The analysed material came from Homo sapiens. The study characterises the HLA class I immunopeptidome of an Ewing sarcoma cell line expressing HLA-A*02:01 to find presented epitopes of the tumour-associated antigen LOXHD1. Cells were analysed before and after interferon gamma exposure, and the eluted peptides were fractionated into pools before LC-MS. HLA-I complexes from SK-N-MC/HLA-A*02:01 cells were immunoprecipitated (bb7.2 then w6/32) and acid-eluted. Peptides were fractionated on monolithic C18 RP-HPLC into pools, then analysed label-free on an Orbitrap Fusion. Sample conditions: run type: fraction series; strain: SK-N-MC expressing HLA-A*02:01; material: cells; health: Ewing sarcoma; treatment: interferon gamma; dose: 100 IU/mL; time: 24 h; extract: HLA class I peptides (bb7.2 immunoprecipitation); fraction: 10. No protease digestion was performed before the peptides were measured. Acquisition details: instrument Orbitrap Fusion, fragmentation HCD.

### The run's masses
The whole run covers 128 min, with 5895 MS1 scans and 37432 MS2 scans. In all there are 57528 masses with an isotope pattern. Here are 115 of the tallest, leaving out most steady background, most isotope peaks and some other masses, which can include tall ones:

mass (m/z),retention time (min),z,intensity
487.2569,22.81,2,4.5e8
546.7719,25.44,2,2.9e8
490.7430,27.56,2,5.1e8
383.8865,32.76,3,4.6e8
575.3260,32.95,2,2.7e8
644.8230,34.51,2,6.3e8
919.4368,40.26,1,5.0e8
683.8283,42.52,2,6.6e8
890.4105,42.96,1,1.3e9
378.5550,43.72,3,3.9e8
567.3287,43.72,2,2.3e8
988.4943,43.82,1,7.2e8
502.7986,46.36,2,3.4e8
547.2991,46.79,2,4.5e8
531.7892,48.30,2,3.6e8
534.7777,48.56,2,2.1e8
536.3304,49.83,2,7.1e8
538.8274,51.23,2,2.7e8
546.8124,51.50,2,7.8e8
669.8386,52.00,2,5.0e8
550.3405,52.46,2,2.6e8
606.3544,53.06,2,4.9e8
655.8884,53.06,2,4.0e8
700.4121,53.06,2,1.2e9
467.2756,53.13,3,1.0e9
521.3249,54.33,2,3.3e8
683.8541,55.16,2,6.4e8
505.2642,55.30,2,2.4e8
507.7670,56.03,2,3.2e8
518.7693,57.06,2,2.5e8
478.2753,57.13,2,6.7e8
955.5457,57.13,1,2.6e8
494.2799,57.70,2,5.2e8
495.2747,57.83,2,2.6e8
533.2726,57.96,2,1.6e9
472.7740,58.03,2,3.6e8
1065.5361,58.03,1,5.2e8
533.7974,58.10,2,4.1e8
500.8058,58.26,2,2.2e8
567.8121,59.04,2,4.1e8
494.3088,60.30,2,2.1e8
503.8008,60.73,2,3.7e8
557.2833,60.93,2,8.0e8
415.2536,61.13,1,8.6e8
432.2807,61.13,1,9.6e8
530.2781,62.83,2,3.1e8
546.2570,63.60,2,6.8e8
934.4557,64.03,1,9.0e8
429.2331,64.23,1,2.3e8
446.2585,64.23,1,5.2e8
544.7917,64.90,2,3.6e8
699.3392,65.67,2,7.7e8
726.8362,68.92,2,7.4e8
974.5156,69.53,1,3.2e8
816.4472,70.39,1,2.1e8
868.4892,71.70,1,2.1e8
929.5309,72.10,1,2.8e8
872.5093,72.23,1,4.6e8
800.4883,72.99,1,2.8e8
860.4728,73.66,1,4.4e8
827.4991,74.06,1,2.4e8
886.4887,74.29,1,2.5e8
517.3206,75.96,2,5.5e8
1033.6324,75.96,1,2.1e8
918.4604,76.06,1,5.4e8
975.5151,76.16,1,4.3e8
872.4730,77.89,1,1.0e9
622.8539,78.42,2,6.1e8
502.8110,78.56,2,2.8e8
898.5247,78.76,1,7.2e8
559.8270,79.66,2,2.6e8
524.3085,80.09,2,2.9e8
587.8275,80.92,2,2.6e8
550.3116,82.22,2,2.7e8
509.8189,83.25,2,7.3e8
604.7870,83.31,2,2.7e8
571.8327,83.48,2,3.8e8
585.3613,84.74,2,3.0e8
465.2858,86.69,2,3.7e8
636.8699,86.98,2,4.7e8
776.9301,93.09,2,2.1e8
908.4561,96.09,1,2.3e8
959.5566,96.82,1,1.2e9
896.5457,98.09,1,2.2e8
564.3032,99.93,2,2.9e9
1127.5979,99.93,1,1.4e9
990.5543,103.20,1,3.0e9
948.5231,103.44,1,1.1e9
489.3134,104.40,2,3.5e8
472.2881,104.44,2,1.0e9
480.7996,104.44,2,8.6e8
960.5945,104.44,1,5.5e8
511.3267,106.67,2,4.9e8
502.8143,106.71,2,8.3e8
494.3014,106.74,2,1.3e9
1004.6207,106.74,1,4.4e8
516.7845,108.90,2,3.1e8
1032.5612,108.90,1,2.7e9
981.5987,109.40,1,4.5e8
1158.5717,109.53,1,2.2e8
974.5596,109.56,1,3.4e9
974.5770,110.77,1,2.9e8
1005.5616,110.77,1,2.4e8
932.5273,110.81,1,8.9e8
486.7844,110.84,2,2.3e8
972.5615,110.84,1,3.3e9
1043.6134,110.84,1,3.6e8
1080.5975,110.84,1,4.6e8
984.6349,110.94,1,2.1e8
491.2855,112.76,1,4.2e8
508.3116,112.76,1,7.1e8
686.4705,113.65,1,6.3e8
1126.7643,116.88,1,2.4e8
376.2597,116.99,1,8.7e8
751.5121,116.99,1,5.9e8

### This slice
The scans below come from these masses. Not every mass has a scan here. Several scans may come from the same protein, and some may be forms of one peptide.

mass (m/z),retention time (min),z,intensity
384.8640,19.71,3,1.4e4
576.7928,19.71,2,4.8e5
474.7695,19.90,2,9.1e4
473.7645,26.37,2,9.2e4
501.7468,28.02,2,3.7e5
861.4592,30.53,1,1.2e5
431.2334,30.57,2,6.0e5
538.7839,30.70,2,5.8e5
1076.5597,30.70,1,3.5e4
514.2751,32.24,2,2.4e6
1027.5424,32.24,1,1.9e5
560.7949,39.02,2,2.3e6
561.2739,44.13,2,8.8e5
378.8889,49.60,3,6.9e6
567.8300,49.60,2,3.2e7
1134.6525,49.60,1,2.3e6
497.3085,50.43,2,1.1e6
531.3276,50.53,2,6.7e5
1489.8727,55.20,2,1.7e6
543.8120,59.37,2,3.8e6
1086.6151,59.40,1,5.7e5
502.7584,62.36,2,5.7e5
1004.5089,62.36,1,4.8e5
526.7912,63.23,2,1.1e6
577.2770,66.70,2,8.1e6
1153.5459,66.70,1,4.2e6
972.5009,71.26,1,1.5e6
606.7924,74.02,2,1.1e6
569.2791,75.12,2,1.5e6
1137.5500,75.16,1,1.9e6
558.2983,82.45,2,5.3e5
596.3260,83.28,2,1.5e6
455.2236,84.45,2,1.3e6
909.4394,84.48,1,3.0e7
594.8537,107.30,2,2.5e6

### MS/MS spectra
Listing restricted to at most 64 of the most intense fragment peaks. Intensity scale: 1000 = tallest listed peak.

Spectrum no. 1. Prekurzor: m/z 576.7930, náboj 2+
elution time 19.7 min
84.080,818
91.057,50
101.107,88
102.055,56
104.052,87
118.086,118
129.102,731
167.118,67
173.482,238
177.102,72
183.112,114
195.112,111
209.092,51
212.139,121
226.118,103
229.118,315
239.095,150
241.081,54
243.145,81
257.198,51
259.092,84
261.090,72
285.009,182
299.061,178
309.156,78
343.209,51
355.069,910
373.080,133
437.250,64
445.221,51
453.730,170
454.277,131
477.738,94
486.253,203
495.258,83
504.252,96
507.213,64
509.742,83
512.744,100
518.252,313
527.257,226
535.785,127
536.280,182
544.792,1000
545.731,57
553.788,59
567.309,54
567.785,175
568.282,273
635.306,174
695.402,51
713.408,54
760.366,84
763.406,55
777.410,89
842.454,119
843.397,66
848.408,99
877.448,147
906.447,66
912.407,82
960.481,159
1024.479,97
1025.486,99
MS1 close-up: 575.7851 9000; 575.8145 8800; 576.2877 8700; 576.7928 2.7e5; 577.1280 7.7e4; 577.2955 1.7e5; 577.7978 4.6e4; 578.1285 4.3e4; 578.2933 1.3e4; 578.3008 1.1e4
Explained peaks: 118.086 is y1, 507.213 is y4, 635.306 is y5, 763.406 is y6, 877.448 is y7, 1024.479 is y8, 512.744 is y8^2+, 777.410 is b6, 906.447 is b7, 453.730 is b7^2+, 518.252 is b8^2+, 229.118 is y2-H2O, 960.481 is y8-CH4SO, 212.139 is b2-CH4SO, 454.277 is b4-CH4SO, 713.408 is b6-CH4SO, 842.454 is b7-CH4SO, 445.221 is b7-NH3^2+, 509.742 is b8-NH3^2+, 101.107 is a1, 544.792 is precursor-CH4SO^2+, 567.785 is precursor-H2O^2+, 568.282 is precursor-NH3^2+, 84.080 is immonium K-NH3, 102.055 is immonium E, 104.052 is immonium M, 1025.486 is y8 13C
Peptide candidates:
- KM[Oxidation]NKKMEEV - 0.99
From: Poly [ADP-ribose] polymerase 1 (PARP1, P09874)

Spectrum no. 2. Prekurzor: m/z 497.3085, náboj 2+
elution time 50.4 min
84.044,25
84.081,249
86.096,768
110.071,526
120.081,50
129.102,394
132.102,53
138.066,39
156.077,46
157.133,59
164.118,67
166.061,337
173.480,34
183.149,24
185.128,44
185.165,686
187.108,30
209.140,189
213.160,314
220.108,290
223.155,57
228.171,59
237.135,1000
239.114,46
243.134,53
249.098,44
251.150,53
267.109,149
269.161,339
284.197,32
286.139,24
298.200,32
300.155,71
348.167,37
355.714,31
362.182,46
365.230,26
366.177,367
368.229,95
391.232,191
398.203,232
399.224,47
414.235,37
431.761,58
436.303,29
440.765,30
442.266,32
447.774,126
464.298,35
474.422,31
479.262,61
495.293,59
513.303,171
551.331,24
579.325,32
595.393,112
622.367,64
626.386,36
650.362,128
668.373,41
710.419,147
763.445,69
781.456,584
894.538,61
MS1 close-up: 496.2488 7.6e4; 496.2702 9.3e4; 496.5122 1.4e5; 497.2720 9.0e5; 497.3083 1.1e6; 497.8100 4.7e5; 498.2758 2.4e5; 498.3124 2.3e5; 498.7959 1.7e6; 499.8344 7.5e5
Explained peaks: 132.102 is y1, 269.161 is y2, 368.229 is y3, 595.393 is y5, 298.200 is y5^2+, 710.419 is y6, 355.714 is y6^2+, 781.456 is y7, 391.232 is y7^2+, 894.538 is y8, 447.774 is y8^2+, 213.160 is b2, 284.197 is b3, 399.224 is b4, 626.386 is b6, 431.761 is b8^2+, 251.150 is y2-H2O, 763.445 is y7-H2O, 185.165 is a2, 157.133 is internal LA-CO, 185.128 is internal LA, 209.140 is internal VH-CO, 228.171 is internal VK, 237.135 is internal VH, 286.139 is internal ADV, 300.155 is internal LAD, 365.230 is internal KVH, 414.235 is internal ADVK, 442.266 is internal DVKV, 464.298 is internal VKVH, 84.081 is immonium K-NH3, 86.096 is immonium L/I, 110.071 is immonium H
Peptide candidates:
- VLADVKVHI - 0.99
From: RNA-binding protein PNO1 (PNO1, Q9NRX1)

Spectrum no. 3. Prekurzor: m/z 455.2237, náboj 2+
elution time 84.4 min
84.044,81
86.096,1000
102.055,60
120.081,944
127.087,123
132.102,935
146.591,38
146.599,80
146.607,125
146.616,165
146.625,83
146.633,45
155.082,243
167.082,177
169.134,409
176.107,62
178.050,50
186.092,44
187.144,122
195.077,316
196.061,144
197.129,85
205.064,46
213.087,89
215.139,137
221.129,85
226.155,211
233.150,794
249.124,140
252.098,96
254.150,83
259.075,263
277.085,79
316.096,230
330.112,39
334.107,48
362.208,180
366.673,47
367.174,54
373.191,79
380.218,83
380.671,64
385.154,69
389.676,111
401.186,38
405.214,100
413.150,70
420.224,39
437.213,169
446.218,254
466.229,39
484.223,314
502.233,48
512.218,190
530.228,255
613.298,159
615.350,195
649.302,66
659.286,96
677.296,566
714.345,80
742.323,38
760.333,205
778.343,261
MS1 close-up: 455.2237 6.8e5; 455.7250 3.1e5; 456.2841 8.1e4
Explained peaks: 132.102 is y1, 233.150 is y2, 380.218 is y3, 277.085 is b2, 334.107 is b3, 530.228 is b5, 677.296 is b6, 778.343 is b7, 215.139 is y2-H2O, 362.208 is y3-H2O, 615.350 is y6-H2O, 213.087 is b2-CH4SO, 259.075 is b2-H2O, 316.096 is b3-H2O, 413.150 is b4-H2O, 466.229 is b5-CH4SO, 512.218 is b5-H2O, 613.298 is b6-CH4SO, 659.286 is b6-H2O, 714.345 is b7-CH4SO, 760.333 is b7-H2O, 102.055 is a1, 502.233 is a5, 649.302 is a6, 446.218 is precursor-H2O^2+, 127.087 is internal GP-CO, 155.082 is internal GP, 169.134 is internal PV-CO, 197.129 is internal PV, 205.064 is internal M[Oxidation]G, 221.129 is internal FT-CO, 249.124 is internal FT, 254.150 is internal GPV, 401.186 is internal M[Oxidation]GPV, 84.044 is immonium E-H2O, 86.096 is immonium L/I, 120.081 is immonium F
Peptide candidates:
- EM[Oxidation]GPVFTL - 0.99
From: Cytochrome c oxidase subunit 2 (MT-CO2, P00403)

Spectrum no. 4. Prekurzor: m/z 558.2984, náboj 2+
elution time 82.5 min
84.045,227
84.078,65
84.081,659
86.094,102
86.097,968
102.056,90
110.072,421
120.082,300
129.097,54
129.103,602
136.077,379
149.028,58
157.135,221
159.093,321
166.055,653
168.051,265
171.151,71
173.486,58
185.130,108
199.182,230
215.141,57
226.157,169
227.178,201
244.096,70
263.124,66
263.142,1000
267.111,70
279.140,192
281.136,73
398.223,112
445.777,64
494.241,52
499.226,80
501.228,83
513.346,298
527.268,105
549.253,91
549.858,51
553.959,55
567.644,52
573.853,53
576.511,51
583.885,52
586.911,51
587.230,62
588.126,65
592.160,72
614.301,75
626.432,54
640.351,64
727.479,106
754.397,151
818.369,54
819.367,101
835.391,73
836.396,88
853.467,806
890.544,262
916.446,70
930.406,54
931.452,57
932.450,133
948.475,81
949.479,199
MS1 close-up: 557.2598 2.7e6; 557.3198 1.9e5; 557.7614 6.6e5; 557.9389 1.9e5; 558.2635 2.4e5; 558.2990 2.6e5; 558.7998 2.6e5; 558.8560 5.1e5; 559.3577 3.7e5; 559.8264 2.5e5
Explained peaks: 263.142 is y2, 398.223 is b3, 527.268 is b4, 640.351 is b5, 754.397 is b6, 853.467 is b7, 494.241 is internal HELN, 84.045 is immonium E-H2O, 86.097 is immonium L/I, 102.056 is immonium E, 110.072 is immonium H, 120.082 is immonium F
Peptide candidates:
- FLHELNVPF - 0.80
- none of these - 0.20
From: N-acetylneuraminate-9-phosphate synthase (NANS, Q9NR45), if the peptide is right
Likely interfering peptide: ILYTLPKLGV/2 at m/z 558.86, with 227.178 is b2, 513.346 is y5, 626.432 is y6, 727.479 is y7, 890.544 is y8

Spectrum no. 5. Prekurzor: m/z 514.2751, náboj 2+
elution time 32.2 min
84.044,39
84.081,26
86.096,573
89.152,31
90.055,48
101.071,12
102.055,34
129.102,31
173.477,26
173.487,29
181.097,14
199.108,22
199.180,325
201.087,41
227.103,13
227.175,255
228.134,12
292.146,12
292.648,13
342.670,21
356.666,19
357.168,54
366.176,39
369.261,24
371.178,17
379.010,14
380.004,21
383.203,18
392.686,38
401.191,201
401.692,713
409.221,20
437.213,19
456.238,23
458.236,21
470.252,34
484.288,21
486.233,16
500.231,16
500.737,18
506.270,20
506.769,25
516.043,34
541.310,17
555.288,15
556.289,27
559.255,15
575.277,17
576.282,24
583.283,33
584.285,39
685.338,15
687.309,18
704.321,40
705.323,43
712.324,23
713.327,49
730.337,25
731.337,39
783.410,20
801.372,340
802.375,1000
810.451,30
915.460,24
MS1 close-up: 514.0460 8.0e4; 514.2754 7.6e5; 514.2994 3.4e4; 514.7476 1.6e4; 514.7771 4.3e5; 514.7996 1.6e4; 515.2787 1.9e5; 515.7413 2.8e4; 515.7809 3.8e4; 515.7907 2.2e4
Explained peaks: 90.055 is y1, 575.277 is y5, 704.321 is y6, 801.372 is y7, 401.191 is y7^2+, 227.175 is b2, 201.087 is y2-H2O, 199.180 is a2, 383.203 is internal PER, 486.233 is internal ERAE, 583.283 is internal PERAE, 712.324 is internal PERAEE, 84.044 is immonium E-H2O, 86.096 is immonium L/I, 102.055 is immonium E
Peptide candidates:
- ILPERAEEA - 0.95
From: Alpha-endosulfine (ENSA, O43768)

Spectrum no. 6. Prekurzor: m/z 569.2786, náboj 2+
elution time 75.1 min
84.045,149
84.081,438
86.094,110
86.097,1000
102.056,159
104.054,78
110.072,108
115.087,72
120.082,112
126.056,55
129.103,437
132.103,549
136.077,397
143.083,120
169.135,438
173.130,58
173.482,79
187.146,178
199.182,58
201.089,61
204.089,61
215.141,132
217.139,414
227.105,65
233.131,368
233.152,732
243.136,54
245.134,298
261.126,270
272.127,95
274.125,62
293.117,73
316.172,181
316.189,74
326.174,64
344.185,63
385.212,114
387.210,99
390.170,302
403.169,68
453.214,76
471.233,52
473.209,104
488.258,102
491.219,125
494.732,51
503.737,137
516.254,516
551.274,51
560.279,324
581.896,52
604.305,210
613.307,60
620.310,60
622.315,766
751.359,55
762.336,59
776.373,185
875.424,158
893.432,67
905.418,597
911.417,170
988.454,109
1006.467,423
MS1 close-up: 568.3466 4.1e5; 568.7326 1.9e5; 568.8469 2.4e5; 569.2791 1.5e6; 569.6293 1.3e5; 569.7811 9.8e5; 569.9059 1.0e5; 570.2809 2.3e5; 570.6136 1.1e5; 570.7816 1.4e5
Explained peaks: 132.103 is y1, 233.152 is y2, 622.315 is y5, 751.359 is y6, 893.432 is y8, 245.134 is b2, 316.172 is b3, 387.210 is b4, 516.254 is b5, 613.307 is b6, 776.373 is b7, 905.418 is b8, 1006.467 is b9, 215.141 is y2-H2O, 344.185 is y3-H2O, 604.305 is y5-H2O, 875.424 is y8-H2O, 988.454 is b9-H2O, 217.139 is a2, 488.258 is a5, 560.279 is precursor-H2O^2+, 115.087 is internal AA-CO, 143.083 is internal AA, 201.089 is internal AE, 227.105 is internal EP, 233.131 is internal PY-CO, 261.126 is internal PY, 272.127 is internal AAE, 274.125 is internal MAA, 293.117 is internal YE, 390.170 is internal EPY, 403.169 is internal MAAE, 491.219 is internal PYET, 84.045 is immonium E-H2O, 86.097 is immonium L/I, 102.056 is immonium E, 104.054 is immonium M, 136.077 is immonium Y
Peptide candidates:
- LMAAEPYETI - 0.99
From: Splicing factor 3A subunit 2 (SF3A2, Q15428)

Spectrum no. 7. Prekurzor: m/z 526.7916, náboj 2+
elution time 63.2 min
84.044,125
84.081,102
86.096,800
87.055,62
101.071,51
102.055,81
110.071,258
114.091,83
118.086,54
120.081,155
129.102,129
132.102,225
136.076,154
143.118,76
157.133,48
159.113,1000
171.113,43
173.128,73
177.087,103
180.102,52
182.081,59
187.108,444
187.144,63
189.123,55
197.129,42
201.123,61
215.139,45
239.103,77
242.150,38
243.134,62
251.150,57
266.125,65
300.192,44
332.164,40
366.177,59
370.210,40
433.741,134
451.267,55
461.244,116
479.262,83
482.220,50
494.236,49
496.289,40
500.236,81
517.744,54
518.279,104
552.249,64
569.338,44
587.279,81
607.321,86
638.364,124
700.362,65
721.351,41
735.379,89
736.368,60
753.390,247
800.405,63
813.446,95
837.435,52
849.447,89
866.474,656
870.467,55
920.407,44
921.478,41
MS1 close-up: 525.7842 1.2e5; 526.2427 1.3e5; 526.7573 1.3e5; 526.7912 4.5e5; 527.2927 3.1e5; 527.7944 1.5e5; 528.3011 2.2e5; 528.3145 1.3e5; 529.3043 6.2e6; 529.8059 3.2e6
Explained peaks: 132.102 is y1, 638.364 is y5, 753.390 is y6, 866.474 is y7, 433.741 is y7^2+, 187.108 is b2, 300.192 is b3, 921.478 is b8, 461.244 is b8^2+, 114.091 is y1-H2O, 242.150 is y2-H2O, 243.134 is y2-NH3, 370.210 is y3-H2O, 735.379 is y6-H2O, 736.368 is y6-NH3, 849.447 is y7-NH3, 159.113 is a2, 518.279 is precursor-NH3^2+, 251.150 is internal LH, 266.125 is internal HQ, 366.177 is internal DLH, 479.262 is internal LDLH, 494.236 is internal DLHQ, 84.044 is immonium Q-NH3, 86.096 is immonium L/I, 101.071 is immonium Q, 110.071 is immonium H
Peptide candidates:
- SVLDLHQQL - 0.85
- none of these - 0.15
From: Zinc finger protein 225 (ZNF225, Q9UK10)

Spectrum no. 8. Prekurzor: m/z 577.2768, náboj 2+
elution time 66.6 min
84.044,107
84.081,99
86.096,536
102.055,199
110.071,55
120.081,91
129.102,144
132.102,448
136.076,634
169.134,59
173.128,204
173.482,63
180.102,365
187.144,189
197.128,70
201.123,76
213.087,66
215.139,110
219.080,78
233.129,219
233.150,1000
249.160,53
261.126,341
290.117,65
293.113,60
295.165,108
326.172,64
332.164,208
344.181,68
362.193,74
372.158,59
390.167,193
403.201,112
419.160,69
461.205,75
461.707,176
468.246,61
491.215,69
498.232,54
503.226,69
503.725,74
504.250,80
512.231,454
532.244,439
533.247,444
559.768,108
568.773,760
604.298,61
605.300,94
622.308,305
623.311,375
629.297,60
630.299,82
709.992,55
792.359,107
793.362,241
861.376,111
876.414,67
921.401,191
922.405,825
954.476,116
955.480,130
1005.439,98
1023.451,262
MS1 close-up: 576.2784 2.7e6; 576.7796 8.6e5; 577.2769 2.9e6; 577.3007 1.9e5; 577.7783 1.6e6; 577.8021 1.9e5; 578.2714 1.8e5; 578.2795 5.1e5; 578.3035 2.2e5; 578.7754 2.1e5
Compared with scan 6, the neutral mass is about 16.00 Da heavier. Recurring here: scan 6's y1, y2 and y5. Shifted by that mass: that scan's b2 to 261.126, b3 to 332.164, b4 to 403.201, b5 to 532.244, b6 to 629.297.
Explained peaks: 132.102 is y1, 233.150 is y2, 362.193 is y3, 622.308 is y5, 261.126 is b2, 332.164 is b3, 403.201 is b4, 532.244 is b5, 629.297 is b6, 792.359 is b7, 921.401 is b8, 215.139 is y2-H2O, 344.181 is y3-H2O, 604.298 is y5-H2O, 197.128 is b2-CH4SO, 468.246 is b5-CH4SO, 504.250 is a5, 219.080 is internal M[Oxidation]A, 290.117 is internal M[Oxidation]AA, 293.113 is internal YE, 372.158 is internal EPY-H2O, 390.167 is internal EPY, 419.160 is internal M[Oxidation]AAE, 461.205 is internal AEPY, 491.215 is internal PYET, 84.044 is immonium E-H2O, 86.096 is immonium L/I, 102.055 is immonium E, 136.076 is immonium Y
Peptide candidates:
- LM[Oxidation]AAEPYETI - 0.99
From: Splicing factor 3A subunit 2 (SF3A2, Q15428)

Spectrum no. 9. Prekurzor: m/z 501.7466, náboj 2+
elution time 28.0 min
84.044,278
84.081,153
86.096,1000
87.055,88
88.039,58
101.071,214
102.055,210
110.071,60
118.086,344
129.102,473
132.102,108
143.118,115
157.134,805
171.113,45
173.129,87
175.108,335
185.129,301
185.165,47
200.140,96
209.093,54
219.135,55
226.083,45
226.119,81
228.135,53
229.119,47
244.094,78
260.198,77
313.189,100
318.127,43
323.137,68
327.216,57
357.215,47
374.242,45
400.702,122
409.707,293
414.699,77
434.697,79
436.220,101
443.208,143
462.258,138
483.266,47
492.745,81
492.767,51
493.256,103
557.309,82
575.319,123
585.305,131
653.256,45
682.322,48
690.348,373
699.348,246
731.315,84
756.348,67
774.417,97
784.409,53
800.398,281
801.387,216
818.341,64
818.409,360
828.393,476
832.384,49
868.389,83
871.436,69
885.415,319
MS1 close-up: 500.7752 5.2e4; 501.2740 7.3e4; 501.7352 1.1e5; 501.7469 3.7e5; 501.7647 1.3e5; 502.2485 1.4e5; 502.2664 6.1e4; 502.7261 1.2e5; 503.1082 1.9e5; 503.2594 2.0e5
Explained peaks: 118.086 is y1, 175.108 is y2, 832.384 is y7, 171.113 is b2, 327.216 is b3, 585.305 is b5, 699.348 is b6, 828.393 is b7, 414.699 is b7^2+, 885.415 is b8, 443.208 is b8^2+, 682.322 is b6-NH3, 868.389 is b8-NH3, 434.697 is b8-NH3^2+, 143.118 is a2, 557.309 is a5, 800.398 is a7, 492.745 is precursor-H2O^2+, 84.044 is immonium E-H2O, 86.096 is immonium L/I, 87.055 is immonium N, 102.055 is immonium E
Peptide candidates:
- GLREENEGV - 0.99
From: Alpha-aminoadipic semialdehyde dehydrogenase (ALDH7A1, P49419)
Likely interfering peptide: ALQDSNNKL/2 at m/z 501.76, with 132.102 is y1, 185.129 is b2, 260.198 is y2, 313.189 is b3, 374.242 is y3, 575.319 is y5, 690.348 is y6, 818.409 is y7, 871.436 is b8

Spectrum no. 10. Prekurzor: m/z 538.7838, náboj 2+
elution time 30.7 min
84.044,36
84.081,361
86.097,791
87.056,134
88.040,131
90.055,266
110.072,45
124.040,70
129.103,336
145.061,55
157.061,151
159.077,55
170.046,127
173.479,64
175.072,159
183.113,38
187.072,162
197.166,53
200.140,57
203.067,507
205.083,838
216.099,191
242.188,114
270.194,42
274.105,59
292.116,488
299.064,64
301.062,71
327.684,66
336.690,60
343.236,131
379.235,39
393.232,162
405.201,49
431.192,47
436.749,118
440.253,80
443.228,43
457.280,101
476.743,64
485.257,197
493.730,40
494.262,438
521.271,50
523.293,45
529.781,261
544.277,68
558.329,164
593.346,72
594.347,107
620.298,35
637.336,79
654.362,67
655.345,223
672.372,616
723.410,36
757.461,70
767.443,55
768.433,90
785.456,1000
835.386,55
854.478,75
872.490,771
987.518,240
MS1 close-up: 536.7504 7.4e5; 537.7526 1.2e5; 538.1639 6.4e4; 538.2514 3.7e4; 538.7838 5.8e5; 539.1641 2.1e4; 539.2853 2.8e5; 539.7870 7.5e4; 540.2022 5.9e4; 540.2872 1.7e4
Explained peaks: 90.055 is y1, 205.083 is y2, 292.116 is y3, 405.201 is y4, 620.298 is y6, 835.386 is y8, 242.188 is b2, 343.236 is b3, 457.280 is b4, 558.329 is b5, 672.372 is b6, 336.690 is b6^2+, 785.456 is b7, 393.232 is b7^2+, 872.490 is b8, 436.749 is b8^2+, 987.518 is b9, 494.262 is b9^2+, 187.072 is y2-H2O, 274.105 is y3-H2O, 440.253 is b4-NH3, 654.362 is b6-H2O, 655.345 is b6-NH3, 327.684 is b6-H2O^2+, 767.443 is b7-H2O, 768.433 is b7-NH3, 854.478 is b8-H2O, 485.257 is b9-H2O^2+, 757.461 is a7, 529.781 is precursor-H2O^2+, 175.072 is internal SD-CO, 203.067 is internal SD, 216.099 is internal TN, 431.192 is internal TNTN, 443.228 is internal NTNI, 84.081 is immonium K-NH3, 86.097 is immonium L/I, 87.056 is immonium N, 88.040 is immonium D
Peptide candidates:
- KLTNTNISDA - 0.99
From: Cytochrome c oxidase subunit 2 (MT-CO2, P00403)

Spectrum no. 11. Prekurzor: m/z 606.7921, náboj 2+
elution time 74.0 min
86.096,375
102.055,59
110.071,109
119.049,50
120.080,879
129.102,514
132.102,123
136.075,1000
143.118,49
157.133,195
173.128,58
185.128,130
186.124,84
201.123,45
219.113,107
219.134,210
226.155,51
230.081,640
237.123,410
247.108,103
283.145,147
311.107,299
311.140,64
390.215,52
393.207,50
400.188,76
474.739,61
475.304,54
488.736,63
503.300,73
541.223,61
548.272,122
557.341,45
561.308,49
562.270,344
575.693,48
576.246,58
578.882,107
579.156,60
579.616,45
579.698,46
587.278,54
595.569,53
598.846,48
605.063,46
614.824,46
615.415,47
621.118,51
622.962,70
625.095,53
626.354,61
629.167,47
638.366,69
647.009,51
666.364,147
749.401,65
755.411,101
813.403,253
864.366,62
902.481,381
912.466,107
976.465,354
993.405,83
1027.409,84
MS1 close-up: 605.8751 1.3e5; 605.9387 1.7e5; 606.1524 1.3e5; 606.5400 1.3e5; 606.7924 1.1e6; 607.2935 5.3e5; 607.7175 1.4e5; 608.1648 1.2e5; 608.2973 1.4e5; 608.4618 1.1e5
Explained peaks: 237.123 is y2, 400.188 is y3, 755.411 is y7, 902.481 is y8, 311.107 is b2, 813.403 is b7, 976.465 is b8, 488.736 is b8^2+, 562.270 is b9^2+, 219.113 is y2-H2O, 247.108 is b2-CH4SO, 749.401 is b7-CH4SO, 912.466 is b8-CH4SO, 186.124 is internal GK, 283.145 is internal YF-CO, 311.140 is internal YF, 390.215 is internal FGKG, 86.096 is immonium L/I, 120.080 is immonium F, 136.075 is immonium Y
Peptide candidates:
- YM[Oxidation]FGKGIYFA - 0.99
From: Poly [ADP-ribose] polymerase 1 (PARP1, P09874) (or a close relative)

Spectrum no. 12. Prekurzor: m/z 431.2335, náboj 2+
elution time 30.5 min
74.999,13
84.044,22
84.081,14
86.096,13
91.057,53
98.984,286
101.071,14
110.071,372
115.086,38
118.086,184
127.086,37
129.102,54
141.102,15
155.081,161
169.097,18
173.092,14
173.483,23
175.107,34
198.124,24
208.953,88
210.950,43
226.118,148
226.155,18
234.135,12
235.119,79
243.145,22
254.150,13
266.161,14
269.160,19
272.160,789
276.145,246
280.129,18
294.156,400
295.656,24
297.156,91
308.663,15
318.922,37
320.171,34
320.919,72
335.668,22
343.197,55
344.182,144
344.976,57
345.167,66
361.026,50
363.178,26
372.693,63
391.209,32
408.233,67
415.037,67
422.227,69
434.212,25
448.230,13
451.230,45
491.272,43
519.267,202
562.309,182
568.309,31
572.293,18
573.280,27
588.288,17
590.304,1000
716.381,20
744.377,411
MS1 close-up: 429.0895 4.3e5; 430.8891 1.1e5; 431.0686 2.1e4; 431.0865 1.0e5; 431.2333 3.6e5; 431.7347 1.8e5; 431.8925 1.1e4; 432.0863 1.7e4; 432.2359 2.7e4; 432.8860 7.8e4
Explained peaks: 118.086 is y1, 175.107 is y2, 272.160 is y3, 343.197 is y4, 568.309 is y6, 294.156 is b3, 391.209 is b4, 519.267 is b5, 590.304 is b6, 295.656 is b6^2+, 344.182 is b7^2+, 744.377 is b8, 372.693 is b8^2+, 254.150 is y3-H2O, 276.145 is b3-H2O, 572.293 is b6-H2O, 573.280 is b6-NH3, 335.668 is b7-NH3^2+, 129.102 is a2, 266.161 is a3, 491.272 is a5, 562.309 is a6, 716.381 is a8, 422.227 is precursor-H2O^2+, 127.086 is internal PG-CO, 141.102 is internal AP-CO, 155.081 is internal PG, 169.097 is internal AP, 198.124 is internal PQ-CO, 226.118 is internal PQ, 235.119 is internal HP, 297.156 is internal PQA, 363.178 is internal HPQ, 434.212 is internal HPQA, 451.230 is internal PQAPG, 84.044 is immonium Q-NH3, 101.071 is immonium Q, 110.071 is immonium H
Peptide candidates:
- GVHPQAPGV - 0.99
From: Splicing factor 3A subunit 2 (SF3A2, Q15428)

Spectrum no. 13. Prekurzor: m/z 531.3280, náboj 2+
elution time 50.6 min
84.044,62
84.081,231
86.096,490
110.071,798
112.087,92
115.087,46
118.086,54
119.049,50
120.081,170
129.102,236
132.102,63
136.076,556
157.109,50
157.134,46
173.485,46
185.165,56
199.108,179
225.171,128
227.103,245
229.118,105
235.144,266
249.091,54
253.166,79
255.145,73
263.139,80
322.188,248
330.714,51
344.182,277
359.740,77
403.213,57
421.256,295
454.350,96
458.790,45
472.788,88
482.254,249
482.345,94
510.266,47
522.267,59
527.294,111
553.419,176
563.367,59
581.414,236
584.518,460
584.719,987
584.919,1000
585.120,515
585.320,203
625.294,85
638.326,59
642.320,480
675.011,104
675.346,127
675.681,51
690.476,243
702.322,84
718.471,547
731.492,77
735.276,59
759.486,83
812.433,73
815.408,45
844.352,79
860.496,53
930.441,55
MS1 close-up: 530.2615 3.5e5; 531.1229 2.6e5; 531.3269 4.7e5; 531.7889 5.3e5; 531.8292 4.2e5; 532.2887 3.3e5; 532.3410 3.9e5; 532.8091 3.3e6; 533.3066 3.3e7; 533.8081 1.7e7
Explained peaks: 118.086 is y1, 344.182 is y3, 482.345 is b4, 581.414 is b5, 718.471 is b6, 359.740 is b6^2+, 472.788 is b8^2+, 229.118 is y2-H2O, 253.166 is b2-NH3, 454.350 is a4, 553.419 is a5, 690.476 is a6, 84.044 is immonium E-H2O, 86.096 is immonium L/I, 110.071 is immonium H, 112.087 is immonium R-NH3
Peptide candidates:
- RLVIVHPEV - 0.98
From: Gem-associated protein 4 (GEMIN4, P57678)

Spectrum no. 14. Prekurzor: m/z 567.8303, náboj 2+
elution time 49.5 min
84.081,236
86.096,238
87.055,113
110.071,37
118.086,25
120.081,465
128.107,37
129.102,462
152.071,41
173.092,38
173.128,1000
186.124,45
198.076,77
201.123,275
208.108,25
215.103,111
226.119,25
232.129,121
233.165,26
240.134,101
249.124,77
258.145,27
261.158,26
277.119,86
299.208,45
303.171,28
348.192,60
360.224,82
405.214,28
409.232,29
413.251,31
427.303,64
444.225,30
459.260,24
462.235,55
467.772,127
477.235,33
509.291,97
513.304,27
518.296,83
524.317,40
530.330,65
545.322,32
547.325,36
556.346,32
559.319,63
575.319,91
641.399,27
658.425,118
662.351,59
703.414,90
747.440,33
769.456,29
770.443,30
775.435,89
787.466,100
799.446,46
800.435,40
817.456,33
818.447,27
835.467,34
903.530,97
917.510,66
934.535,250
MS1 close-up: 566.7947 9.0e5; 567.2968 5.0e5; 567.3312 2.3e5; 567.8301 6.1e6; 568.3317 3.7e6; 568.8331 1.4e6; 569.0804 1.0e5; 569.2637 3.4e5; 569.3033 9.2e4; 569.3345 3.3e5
Explained peaks: 118.086 is y1, 232.129 is y2, 360.224 is y3, 530.330 is y5, 658.425 is y6, 787.466 is y7, 934.535 is y8, 467.772 is y8^2+, 524.317 is y9^2+, 201.123 is b2, 348.192 is b3, 477.235 is b4, 303.171 is b5^2+, 662.351 is b6, 775.435 is b7, 903.530 is b8, 509.291 is b9^2+, 215.103 is y2-NH3, 513.304 is y5-NH3, 641.399 is y6-NH3, 769.456 is y7-H2O, 770.443 is y7-NH3, 917.510 is y8-NH3, 459.260 is y8-NH3^2+, 173.128 is a2, 747.440 is a7, 559.319 is precursor-NH3^2+, 186.124 is internal KG, 233.165 is internal LF-CO, 240.134 is internal EK-H2O, 249.124 is internal FE-CO, 258.145 is internal EK, 261.158 is internal LF, 277.119 is internal FE, 299.208 is internal KGL, 405.214 is internal FEK, 413.251 is internal GLKN, 427.303 is internal KGLK, 462.235 is internal FEKG, 518.296 is internal LFEK, 84.081 is immonium K-NH3, 86.096 is immonium L/I, 87.055 is immonium N, 120.081 is immonium F
Peptide candidates:
- SLFEKGLKNV - 0.99
From: F-box/LRR-repeat protein 5 (FBXL5, Q9UKA1)

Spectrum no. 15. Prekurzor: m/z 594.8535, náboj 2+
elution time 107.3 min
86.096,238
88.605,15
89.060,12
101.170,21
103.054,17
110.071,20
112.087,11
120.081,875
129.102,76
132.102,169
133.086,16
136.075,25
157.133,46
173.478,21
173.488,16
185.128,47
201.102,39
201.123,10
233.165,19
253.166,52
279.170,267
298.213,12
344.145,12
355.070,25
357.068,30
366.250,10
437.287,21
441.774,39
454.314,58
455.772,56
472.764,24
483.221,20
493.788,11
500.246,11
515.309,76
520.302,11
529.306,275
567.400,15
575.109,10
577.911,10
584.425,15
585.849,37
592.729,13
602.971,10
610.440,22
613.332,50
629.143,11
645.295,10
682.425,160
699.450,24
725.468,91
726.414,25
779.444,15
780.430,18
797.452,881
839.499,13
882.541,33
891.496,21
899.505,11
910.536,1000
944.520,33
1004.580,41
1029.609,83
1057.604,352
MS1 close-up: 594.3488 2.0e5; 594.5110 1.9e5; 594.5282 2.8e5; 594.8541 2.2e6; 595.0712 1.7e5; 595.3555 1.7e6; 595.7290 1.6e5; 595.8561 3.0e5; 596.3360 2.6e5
Explained peaks: 132.102 is y1, 279.170 is y2, 891.496 is y7, 1004.580 is y8, 185.128 is b2, 298.213 is b3, 454.314 is b4, 567.400 is b5, 682.425 is b6, 797.452 is b7, 910.536 is b8, 455.772 is b8^2+, 1057.604 is b9, 529.306 is b9^2+, 493.788 is y8-H2O^2+, 437.287 is b4-NH3, 779.444 is b7-H2O, 780.430 is b7-NH3, 520.302 is b9-H2O^2+, 157.133 is a2, 882.541 is a8, 1029.609 is a9, 585.849 is precursor-H2O^2+, 344.145 is internal LDD, 500.246 is internal RLDD, 86.096 is immonium L/I, 112.087 is immonium R-NH3, 120.081 is immonium F
Peptide candidates:
- ALIRLDDLFL - 0.99
From: RNA-binding protein PNO1 (PNO1, Q9NRX1)

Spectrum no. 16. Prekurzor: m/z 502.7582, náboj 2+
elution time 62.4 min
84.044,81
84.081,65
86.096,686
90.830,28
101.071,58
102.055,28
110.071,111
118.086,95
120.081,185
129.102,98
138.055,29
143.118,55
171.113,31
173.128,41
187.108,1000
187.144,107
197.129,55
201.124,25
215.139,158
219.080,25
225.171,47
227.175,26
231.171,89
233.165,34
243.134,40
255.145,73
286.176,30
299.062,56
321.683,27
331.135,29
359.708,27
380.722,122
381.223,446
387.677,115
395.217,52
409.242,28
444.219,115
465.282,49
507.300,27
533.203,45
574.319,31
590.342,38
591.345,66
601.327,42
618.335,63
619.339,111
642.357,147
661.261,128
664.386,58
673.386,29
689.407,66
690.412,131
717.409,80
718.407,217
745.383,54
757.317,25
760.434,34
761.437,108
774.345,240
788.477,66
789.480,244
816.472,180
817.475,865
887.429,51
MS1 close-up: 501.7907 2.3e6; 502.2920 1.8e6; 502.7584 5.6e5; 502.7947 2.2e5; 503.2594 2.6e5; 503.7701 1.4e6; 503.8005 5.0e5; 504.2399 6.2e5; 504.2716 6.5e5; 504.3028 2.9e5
Explained peaks: 118.086 is y1, 231.171 is y2, 219.080 is b2, 533.203 is b5, 661.261 is b6, 774.345 is b7, 887.429 is b8, 757.317 is b7-NH3, 84.044 is immonium E-H2O, 86.096 is immonium L/I, 101.071 is immonium Q, 102.055 is immonium E
Peptide candidates:
- AM[Oxidation]EGQQLLV - 0.99
From: Protein YIPF5 (YIPF5, Q969M3)

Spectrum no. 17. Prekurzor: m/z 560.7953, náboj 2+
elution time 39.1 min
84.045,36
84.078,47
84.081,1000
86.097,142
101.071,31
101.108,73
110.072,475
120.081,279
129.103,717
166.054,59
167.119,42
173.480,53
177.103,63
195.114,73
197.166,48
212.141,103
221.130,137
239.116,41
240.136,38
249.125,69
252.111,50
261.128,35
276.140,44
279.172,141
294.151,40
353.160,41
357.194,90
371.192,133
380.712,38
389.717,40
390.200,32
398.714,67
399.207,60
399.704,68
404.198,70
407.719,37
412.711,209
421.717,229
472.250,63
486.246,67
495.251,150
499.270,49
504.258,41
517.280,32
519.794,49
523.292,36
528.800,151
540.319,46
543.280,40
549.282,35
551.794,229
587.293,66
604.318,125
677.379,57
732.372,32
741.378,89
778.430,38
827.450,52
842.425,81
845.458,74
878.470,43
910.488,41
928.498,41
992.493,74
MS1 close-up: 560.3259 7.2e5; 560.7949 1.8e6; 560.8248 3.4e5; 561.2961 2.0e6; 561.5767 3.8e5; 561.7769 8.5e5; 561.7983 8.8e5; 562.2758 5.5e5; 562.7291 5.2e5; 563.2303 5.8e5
Explained peaks: 279.172 is y2, 517.280 is y4, 732.372 is y6, 845.458 is y7, 992.493 is y8, 276.140 is b2, 604.318 is b5, 741.378 is b6, 371.192 is b6^2+, 842.425 is b7, 421.717 is b7^2+, 495.251 is b8^2+, 499.270 is y4-H2O, 827.450 is y7-H2O, 928.498 is y8-CH4SO, 212.141 is b2-CH4SO, 540.319 is b5-CH4SO, 587.293 is b5-NH3, 294.151 is b5-NH3^2+, 677.379 is b6-CH4SO, 778.430 is b7-CH4SO, 412.711 is b7-H2O^2+, 486.246 is b8-H2O^2+, 101.108 is a1, 528.800 is precursor-CH4SO^2+, 551.794 is precursor-H2O^2+, 221.130 is internal TF-CO, 239.116 is internal HT, 249.125 is internal TF, 252.111 is internal NH, 261.128 is internal M[Oxidation]L, 353.160 is internal TNH, 84.081 is immonium K-NH3, 86.097 is immonium L/I, 110.072 is immonium H, 120.081 is immonium F
Peptide candidates:
- KM[Oxidation]LTNHTFI - 0.99
From: Dual specificity mitogen-activated protein kinase kinase 2 (MAP2K2, P36507)

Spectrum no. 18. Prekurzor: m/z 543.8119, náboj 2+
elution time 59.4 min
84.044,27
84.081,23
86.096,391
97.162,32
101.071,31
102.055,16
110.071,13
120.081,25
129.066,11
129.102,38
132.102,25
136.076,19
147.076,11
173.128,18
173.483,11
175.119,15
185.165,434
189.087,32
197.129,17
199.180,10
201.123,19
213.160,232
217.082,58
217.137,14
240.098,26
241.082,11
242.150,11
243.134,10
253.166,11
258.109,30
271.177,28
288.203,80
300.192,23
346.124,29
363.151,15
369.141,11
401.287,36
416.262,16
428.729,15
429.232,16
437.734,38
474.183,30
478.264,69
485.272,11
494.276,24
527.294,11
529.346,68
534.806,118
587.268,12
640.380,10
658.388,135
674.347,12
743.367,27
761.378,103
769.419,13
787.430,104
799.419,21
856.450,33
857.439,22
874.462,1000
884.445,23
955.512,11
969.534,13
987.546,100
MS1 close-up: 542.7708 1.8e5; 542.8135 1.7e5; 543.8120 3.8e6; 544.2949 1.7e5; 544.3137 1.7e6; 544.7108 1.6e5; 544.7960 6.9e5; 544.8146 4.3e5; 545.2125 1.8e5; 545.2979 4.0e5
Explained peaks: 132.102 is y1, 288.203 is y2, 401.287 is y3, 529.346 is y4, 658.388 is y5, 787.430 is y6, 874.462 is y7, 437.734 is y7^2+, 987.546 is y8, 494.276 is y8^2+, 213.160 is b2, 300.192 is b3, 429.232 is b4, 799.419 is b7, 955.512 is b8, 478.264 is b8^2+, 271.177 is y2-NH3, 640.380 is y5-H2O, 769.419 is y6-H2O, 856.450 is y7-H2O, 857.439 is y7-NH3, 428.729 is y7-H2O^2+, 969.534 is y8-H2O, 485.272 is y8-H2O^2+, 185.165 is a2, 534.806 is precursor-H2O^2+, 173.128 is internal LS-CO, 189.087 is internal SE-CO, 201.123 is internal LS, 217.082 is internal SE, 240.098 is internal EQ-H2O, 242.150 is internal QI, 258.109 is internal EQ, 346.124 is internal SEE, 474.183 is internal SEEQ, 527.294 is internal EQIR, 84.044 is immonium E-H2O, 86.096 is immonium L/I, 101.071 is immonium Q, 102.055 is immonium E
Peptide candidates:
- VLSEEQIRL - 0.99
From: Oxysterols receptor LXR-alpha (NR1H3, Q13133)

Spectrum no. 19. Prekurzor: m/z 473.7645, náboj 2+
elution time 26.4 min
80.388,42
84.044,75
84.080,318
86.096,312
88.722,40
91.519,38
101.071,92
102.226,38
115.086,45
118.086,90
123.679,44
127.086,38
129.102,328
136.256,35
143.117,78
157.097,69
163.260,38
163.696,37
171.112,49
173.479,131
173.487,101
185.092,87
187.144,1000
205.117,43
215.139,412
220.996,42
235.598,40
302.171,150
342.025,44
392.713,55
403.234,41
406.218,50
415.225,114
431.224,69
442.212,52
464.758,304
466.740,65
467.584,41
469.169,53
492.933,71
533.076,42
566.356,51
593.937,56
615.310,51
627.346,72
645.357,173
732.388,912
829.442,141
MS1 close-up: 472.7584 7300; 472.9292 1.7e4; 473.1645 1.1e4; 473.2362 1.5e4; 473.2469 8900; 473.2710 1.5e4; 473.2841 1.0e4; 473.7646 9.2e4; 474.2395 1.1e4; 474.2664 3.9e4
Explained peaks: 118.086 is y1, 205.117 is y2, 732.388 is y7, 215.139 is b2, 302.171 is b3, 645.357 is b6, 829.442 is b8, 415.225 is b8^2+, 627.346 is b6-H2O, 406.218 is b8-H2O^2+, 187.144 is a2, 464.758 is precursor-H2O^2+, 157.097 is internal PS-CO, 185.092 is internal PS, 431.224 is internal SKTN, 84.080 is immonium K-NH3, 86.096 is immonium L/I
Peptide candidates:
- TLSKTNPSV - 0.98
From: Gem-associated protein 4 (GEMIN4, P57678)

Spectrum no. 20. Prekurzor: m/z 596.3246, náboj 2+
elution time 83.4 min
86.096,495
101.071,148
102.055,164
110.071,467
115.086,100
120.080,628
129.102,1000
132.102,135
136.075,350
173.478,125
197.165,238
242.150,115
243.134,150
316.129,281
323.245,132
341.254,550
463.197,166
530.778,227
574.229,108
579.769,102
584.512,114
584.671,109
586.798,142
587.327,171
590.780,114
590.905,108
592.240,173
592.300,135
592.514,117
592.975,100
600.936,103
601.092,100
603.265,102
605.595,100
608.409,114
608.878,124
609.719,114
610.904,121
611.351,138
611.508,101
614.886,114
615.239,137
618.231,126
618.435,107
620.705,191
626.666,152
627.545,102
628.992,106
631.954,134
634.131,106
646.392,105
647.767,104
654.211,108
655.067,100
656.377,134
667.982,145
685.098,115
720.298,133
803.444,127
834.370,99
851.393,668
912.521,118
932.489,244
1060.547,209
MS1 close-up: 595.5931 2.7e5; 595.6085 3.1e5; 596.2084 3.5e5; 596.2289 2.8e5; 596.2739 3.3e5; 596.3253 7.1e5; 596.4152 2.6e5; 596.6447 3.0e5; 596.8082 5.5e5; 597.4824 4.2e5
Explained peaks: 132.102 is y1, 851.393 is y6, 341.254 is b3, 656.377 is b5, 803.444 is b6, 932.489 is b7, 1060.547 is b8, 530.778 is b8^2+, 242.150 is y2-H2O, 243.134 is y2-NH3, 834.370 is y6-NH3, 323.245 is b3-H2O, 463.197 is internal WEF, 592.240 is internal WEFE, 86.096 is immonium L/I, 101.071 is immonium Q, 102.055 is immonium E, 120.080 is immonium F
Peptide candidates:
- KIVWEFEQL - 0.99
From: Zinc finger protein RFP (TRIM27, P14373)

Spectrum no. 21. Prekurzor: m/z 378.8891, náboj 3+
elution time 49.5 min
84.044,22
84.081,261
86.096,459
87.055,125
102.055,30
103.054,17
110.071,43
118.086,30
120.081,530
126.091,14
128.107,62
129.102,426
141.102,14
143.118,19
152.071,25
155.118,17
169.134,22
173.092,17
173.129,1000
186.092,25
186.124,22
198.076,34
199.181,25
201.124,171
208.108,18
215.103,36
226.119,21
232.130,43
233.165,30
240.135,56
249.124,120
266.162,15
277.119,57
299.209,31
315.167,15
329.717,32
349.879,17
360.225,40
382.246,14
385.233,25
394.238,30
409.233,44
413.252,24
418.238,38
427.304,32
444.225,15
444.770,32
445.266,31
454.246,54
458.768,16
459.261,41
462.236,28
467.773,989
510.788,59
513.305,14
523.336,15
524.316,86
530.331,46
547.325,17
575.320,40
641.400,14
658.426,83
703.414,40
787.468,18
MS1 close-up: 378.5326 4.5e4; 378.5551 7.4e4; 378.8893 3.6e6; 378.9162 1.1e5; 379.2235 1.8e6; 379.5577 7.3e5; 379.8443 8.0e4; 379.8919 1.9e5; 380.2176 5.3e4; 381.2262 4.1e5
Same neutral mass as scan 14, at another charge and at about the same time. Recurring here: scan 14's y1, y2, y3, y5, y6, y7, y8^2+ and y9^2+.
Explained peaks: 118.086 is y1, 232.130 is y2, 360.225 is y3, 530.331 is y5, 658.426 is y6, 329.717 is y6^2+, 787.468 is y7, 394.238 is y7^2+, 467.773 is y8^2+, 524.316 is y9^2+, 349.879 is y9^3+, 201.124 is b2, 215.103 is y2-NH3, 513.305 is y5-NH3, 641.400 is y6-NH3, 385.233 is y7-H2O^2+, 458.768 is y8-H2O^2+, 459.261 is y8-NH3^2+, 173.129 is a2, 186.124 is internal KG, 249.124 is internal FE-CO, 277.119 is internal FE, 299.209 is internal KGL, 315.167 is internal EKG, 413.252 is internal GLKN, 427.304 is internal KGLK, 462.236 is internal FEKG, 84.044 is immonium E-H2O, 84.081 is immonium K-NH3, 86.096 is immonium L/I, 87.055 is immonium N, 102.055 is immonium E, 120.081 is immonium F
Peptide candidates:
- SLFEKGLKNV - 0.99
From: F-box/LRR-repeat protein 5 (FBXL5, Q9UKA1)

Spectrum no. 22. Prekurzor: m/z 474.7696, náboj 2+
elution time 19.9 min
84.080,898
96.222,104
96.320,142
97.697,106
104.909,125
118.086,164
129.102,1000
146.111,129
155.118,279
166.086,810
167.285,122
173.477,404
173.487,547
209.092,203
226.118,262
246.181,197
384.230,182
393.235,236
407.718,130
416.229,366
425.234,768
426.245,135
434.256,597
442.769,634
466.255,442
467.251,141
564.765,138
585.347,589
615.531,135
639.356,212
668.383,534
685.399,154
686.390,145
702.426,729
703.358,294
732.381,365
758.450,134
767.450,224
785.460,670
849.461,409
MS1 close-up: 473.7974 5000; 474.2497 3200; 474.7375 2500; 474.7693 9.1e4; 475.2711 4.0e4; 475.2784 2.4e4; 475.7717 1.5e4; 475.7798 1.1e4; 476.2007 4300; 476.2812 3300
Explained peaks: no ion series assigned
Peptide candidates: unknown

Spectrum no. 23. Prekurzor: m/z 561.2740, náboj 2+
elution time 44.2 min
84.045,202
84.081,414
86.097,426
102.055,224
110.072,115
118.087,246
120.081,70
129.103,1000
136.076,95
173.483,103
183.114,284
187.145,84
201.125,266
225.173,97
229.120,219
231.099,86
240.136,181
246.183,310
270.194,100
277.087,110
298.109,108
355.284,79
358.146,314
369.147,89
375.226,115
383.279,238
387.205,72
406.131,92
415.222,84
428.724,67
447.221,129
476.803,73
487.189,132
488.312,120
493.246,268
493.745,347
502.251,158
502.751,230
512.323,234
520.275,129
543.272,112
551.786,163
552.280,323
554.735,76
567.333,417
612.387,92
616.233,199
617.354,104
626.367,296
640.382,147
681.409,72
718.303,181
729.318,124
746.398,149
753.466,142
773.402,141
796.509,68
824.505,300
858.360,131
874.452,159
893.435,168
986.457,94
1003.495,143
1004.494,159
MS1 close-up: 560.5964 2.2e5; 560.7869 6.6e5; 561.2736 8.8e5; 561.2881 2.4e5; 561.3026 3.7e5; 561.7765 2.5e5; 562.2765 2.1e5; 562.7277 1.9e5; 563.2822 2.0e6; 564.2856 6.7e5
Explained peaks: 118.087 is y1, 246.183 is y2, 375.226 is y3, 488.312 is y4, 617.354 is y5, 746.398 is y6, 893.435 is y7, 447.221 is y7^2+, 229.120 is b2, 415.222 is y7-CH4SO^2+, 358.146 is b3-H2O, 487.189 is b4-H2O, 616.233 is b5-H2O, 729.318 is b6-H2O, 858.360 is b7-H2O, 986.457 is b8-H2O, 102.055 is a1, 201.125 is a2, 406.131 is internal M[Oxidation]EE, 84.045 is immonium E-H2O, 84.081 is immonium K-NH3, 86.097 is immonium L/I
Peptide candidates:
- EVM[Oxidation]EELEKV - 0.99
From: Intraflagellar transport protein 57 homolog (IFT57, Q9NWB7)
Likely interfering peptide: RLLENM[Oxidation]TEV/2 at m/z 560.79, with 270.194 is b2, 383.279 is b3, 512.323 is b4, 626.367 is b5, 773.402 is b6, 874.452 is b7, 1003.495 is b8

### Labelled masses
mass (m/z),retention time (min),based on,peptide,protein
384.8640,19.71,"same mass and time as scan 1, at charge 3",KM[Oxidation]NKKMEEV,PARP1
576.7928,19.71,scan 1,KM[Oxidation]NKKMEEV,PARP1
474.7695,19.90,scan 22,not assigned,-
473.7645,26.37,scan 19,TLSKTNPSV,GEMIN4
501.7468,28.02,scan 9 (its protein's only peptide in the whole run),GLREENEGV,ALDH7A1 (rests on one peptide)
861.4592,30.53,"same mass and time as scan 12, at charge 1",GVHPQAPGV,SF3A2
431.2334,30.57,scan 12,GVHPQAPGV,SF3A2
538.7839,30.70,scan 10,KLTNTNISDA,MT-CO2
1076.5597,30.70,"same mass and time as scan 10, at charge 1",KLTNTNISDA,MT-CO2
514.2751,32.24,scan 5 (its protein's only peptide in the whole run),ILPERAEEA,ENSA (rests on one peptide)
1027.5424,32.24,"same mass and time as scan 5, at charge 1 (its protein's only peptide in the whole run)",ILPERAEEA,ENSA (rests on one peptide)
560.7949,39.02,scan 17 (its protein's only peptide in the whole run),KM[Oxidation]LTNHTFI,MAP2K2 (rests on one peptide)
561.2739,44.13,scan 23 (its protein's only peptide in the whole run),EVM[Oxidation]EELEKV,IFT57 (rests on one peptide)
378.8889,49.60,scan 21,SLFEKGLKNV,FBXL5
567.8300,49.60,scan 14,SLFEKGLKNV,FBXL5
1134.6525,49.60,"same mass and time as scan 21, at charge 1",SLFEKGLKNV,FBXL5
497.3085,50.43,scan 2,VLADVKVHI,PNO1
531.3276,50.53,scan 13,RLVIVHPEV,GEMIN4
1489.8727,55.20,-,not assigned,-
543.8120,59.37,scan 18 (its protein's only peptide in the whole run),VLSEEQIRL,NR1H3 (rests on one peptide)
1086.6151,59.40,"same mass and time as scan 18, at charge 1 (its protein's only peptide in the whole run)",VLSEEQIRL,NR1H3 (rests on one peptide)
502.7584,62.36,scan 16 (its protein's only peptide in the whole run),AM[Oxidation]EGQQLLV,YIPF5 (rests on one peptide)
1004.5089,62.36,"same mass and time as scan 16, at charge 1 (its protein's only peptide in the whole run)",AM[Oxidation]EGQQLLV,YIPF5 (rests on one peptide)
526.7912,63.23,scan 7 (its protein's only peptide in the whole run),SVLDLHQQL,ZNF225 (rests on one peptide)
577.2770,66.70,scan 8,LM[Oxidation]AAEPYETI,SF3A2
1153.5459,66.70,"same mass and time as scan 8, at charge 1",LM[Oxidation]AAEPYETI,SF3A2
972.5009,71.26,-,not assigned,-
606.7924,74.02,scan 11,YM[Oxidation]FGKGIYFA,PARP1 (or a close relative)
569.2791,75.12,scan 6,LMAAEPYETI,SF3A2
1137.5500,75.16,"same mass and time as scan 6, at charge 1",LMAAEPYETI,SF3A2
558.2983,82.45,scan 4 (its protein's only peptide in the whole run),FLHELNVPF (uncertain),"NANS, if the peptide is right (rests on one peptide)"
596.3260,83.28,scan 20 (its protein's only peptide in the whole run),KIVWEFEQL,TRIM27 (rests on one peptide)
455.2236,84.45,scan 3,EM[Oxidation]GPVFTL,MT-CO2
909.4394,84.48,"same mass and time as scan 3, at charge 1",EM[Oxidation]GPVFTL,MT-CO2
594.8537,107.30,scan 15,ALIRLDDLFL,PNO1

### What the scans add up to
- Scans 1 and 11: 2 peptides of Poly [ADP-ribose] polymerase 1 (PARP1, P09874). These scans cover residues 438-446 and 889-898 of its 1014 residues. 1 of the peptides could also come from a close relative.
- Scans 2 and 15: 2 peptides of RNA-binding protein PNO1 (PNO1, Q9NRX1). These scans cover residues 151-160 and 203-211 of its 252 residues.
- Scans 3 and 10: 2 peptides of Cytochrome c oxidase subunit 2 (MT-CO2, P00403). These scans cover residues 49-58 and 220-227 of its 227 residues.
- Scans 6, 8 and 12: 2 peptides of Splicing factor 3A subunit 2 (SF3A2, Q15428). These scans cover residues 170-179 and 371-379 of its 464 residues.
- Scans 13 and 19: 2 peptides of Gem-associated protein 4 (GEMIN4, P57678). These scans cover residues 551-559 and 1014-1022 of its 1058 residues.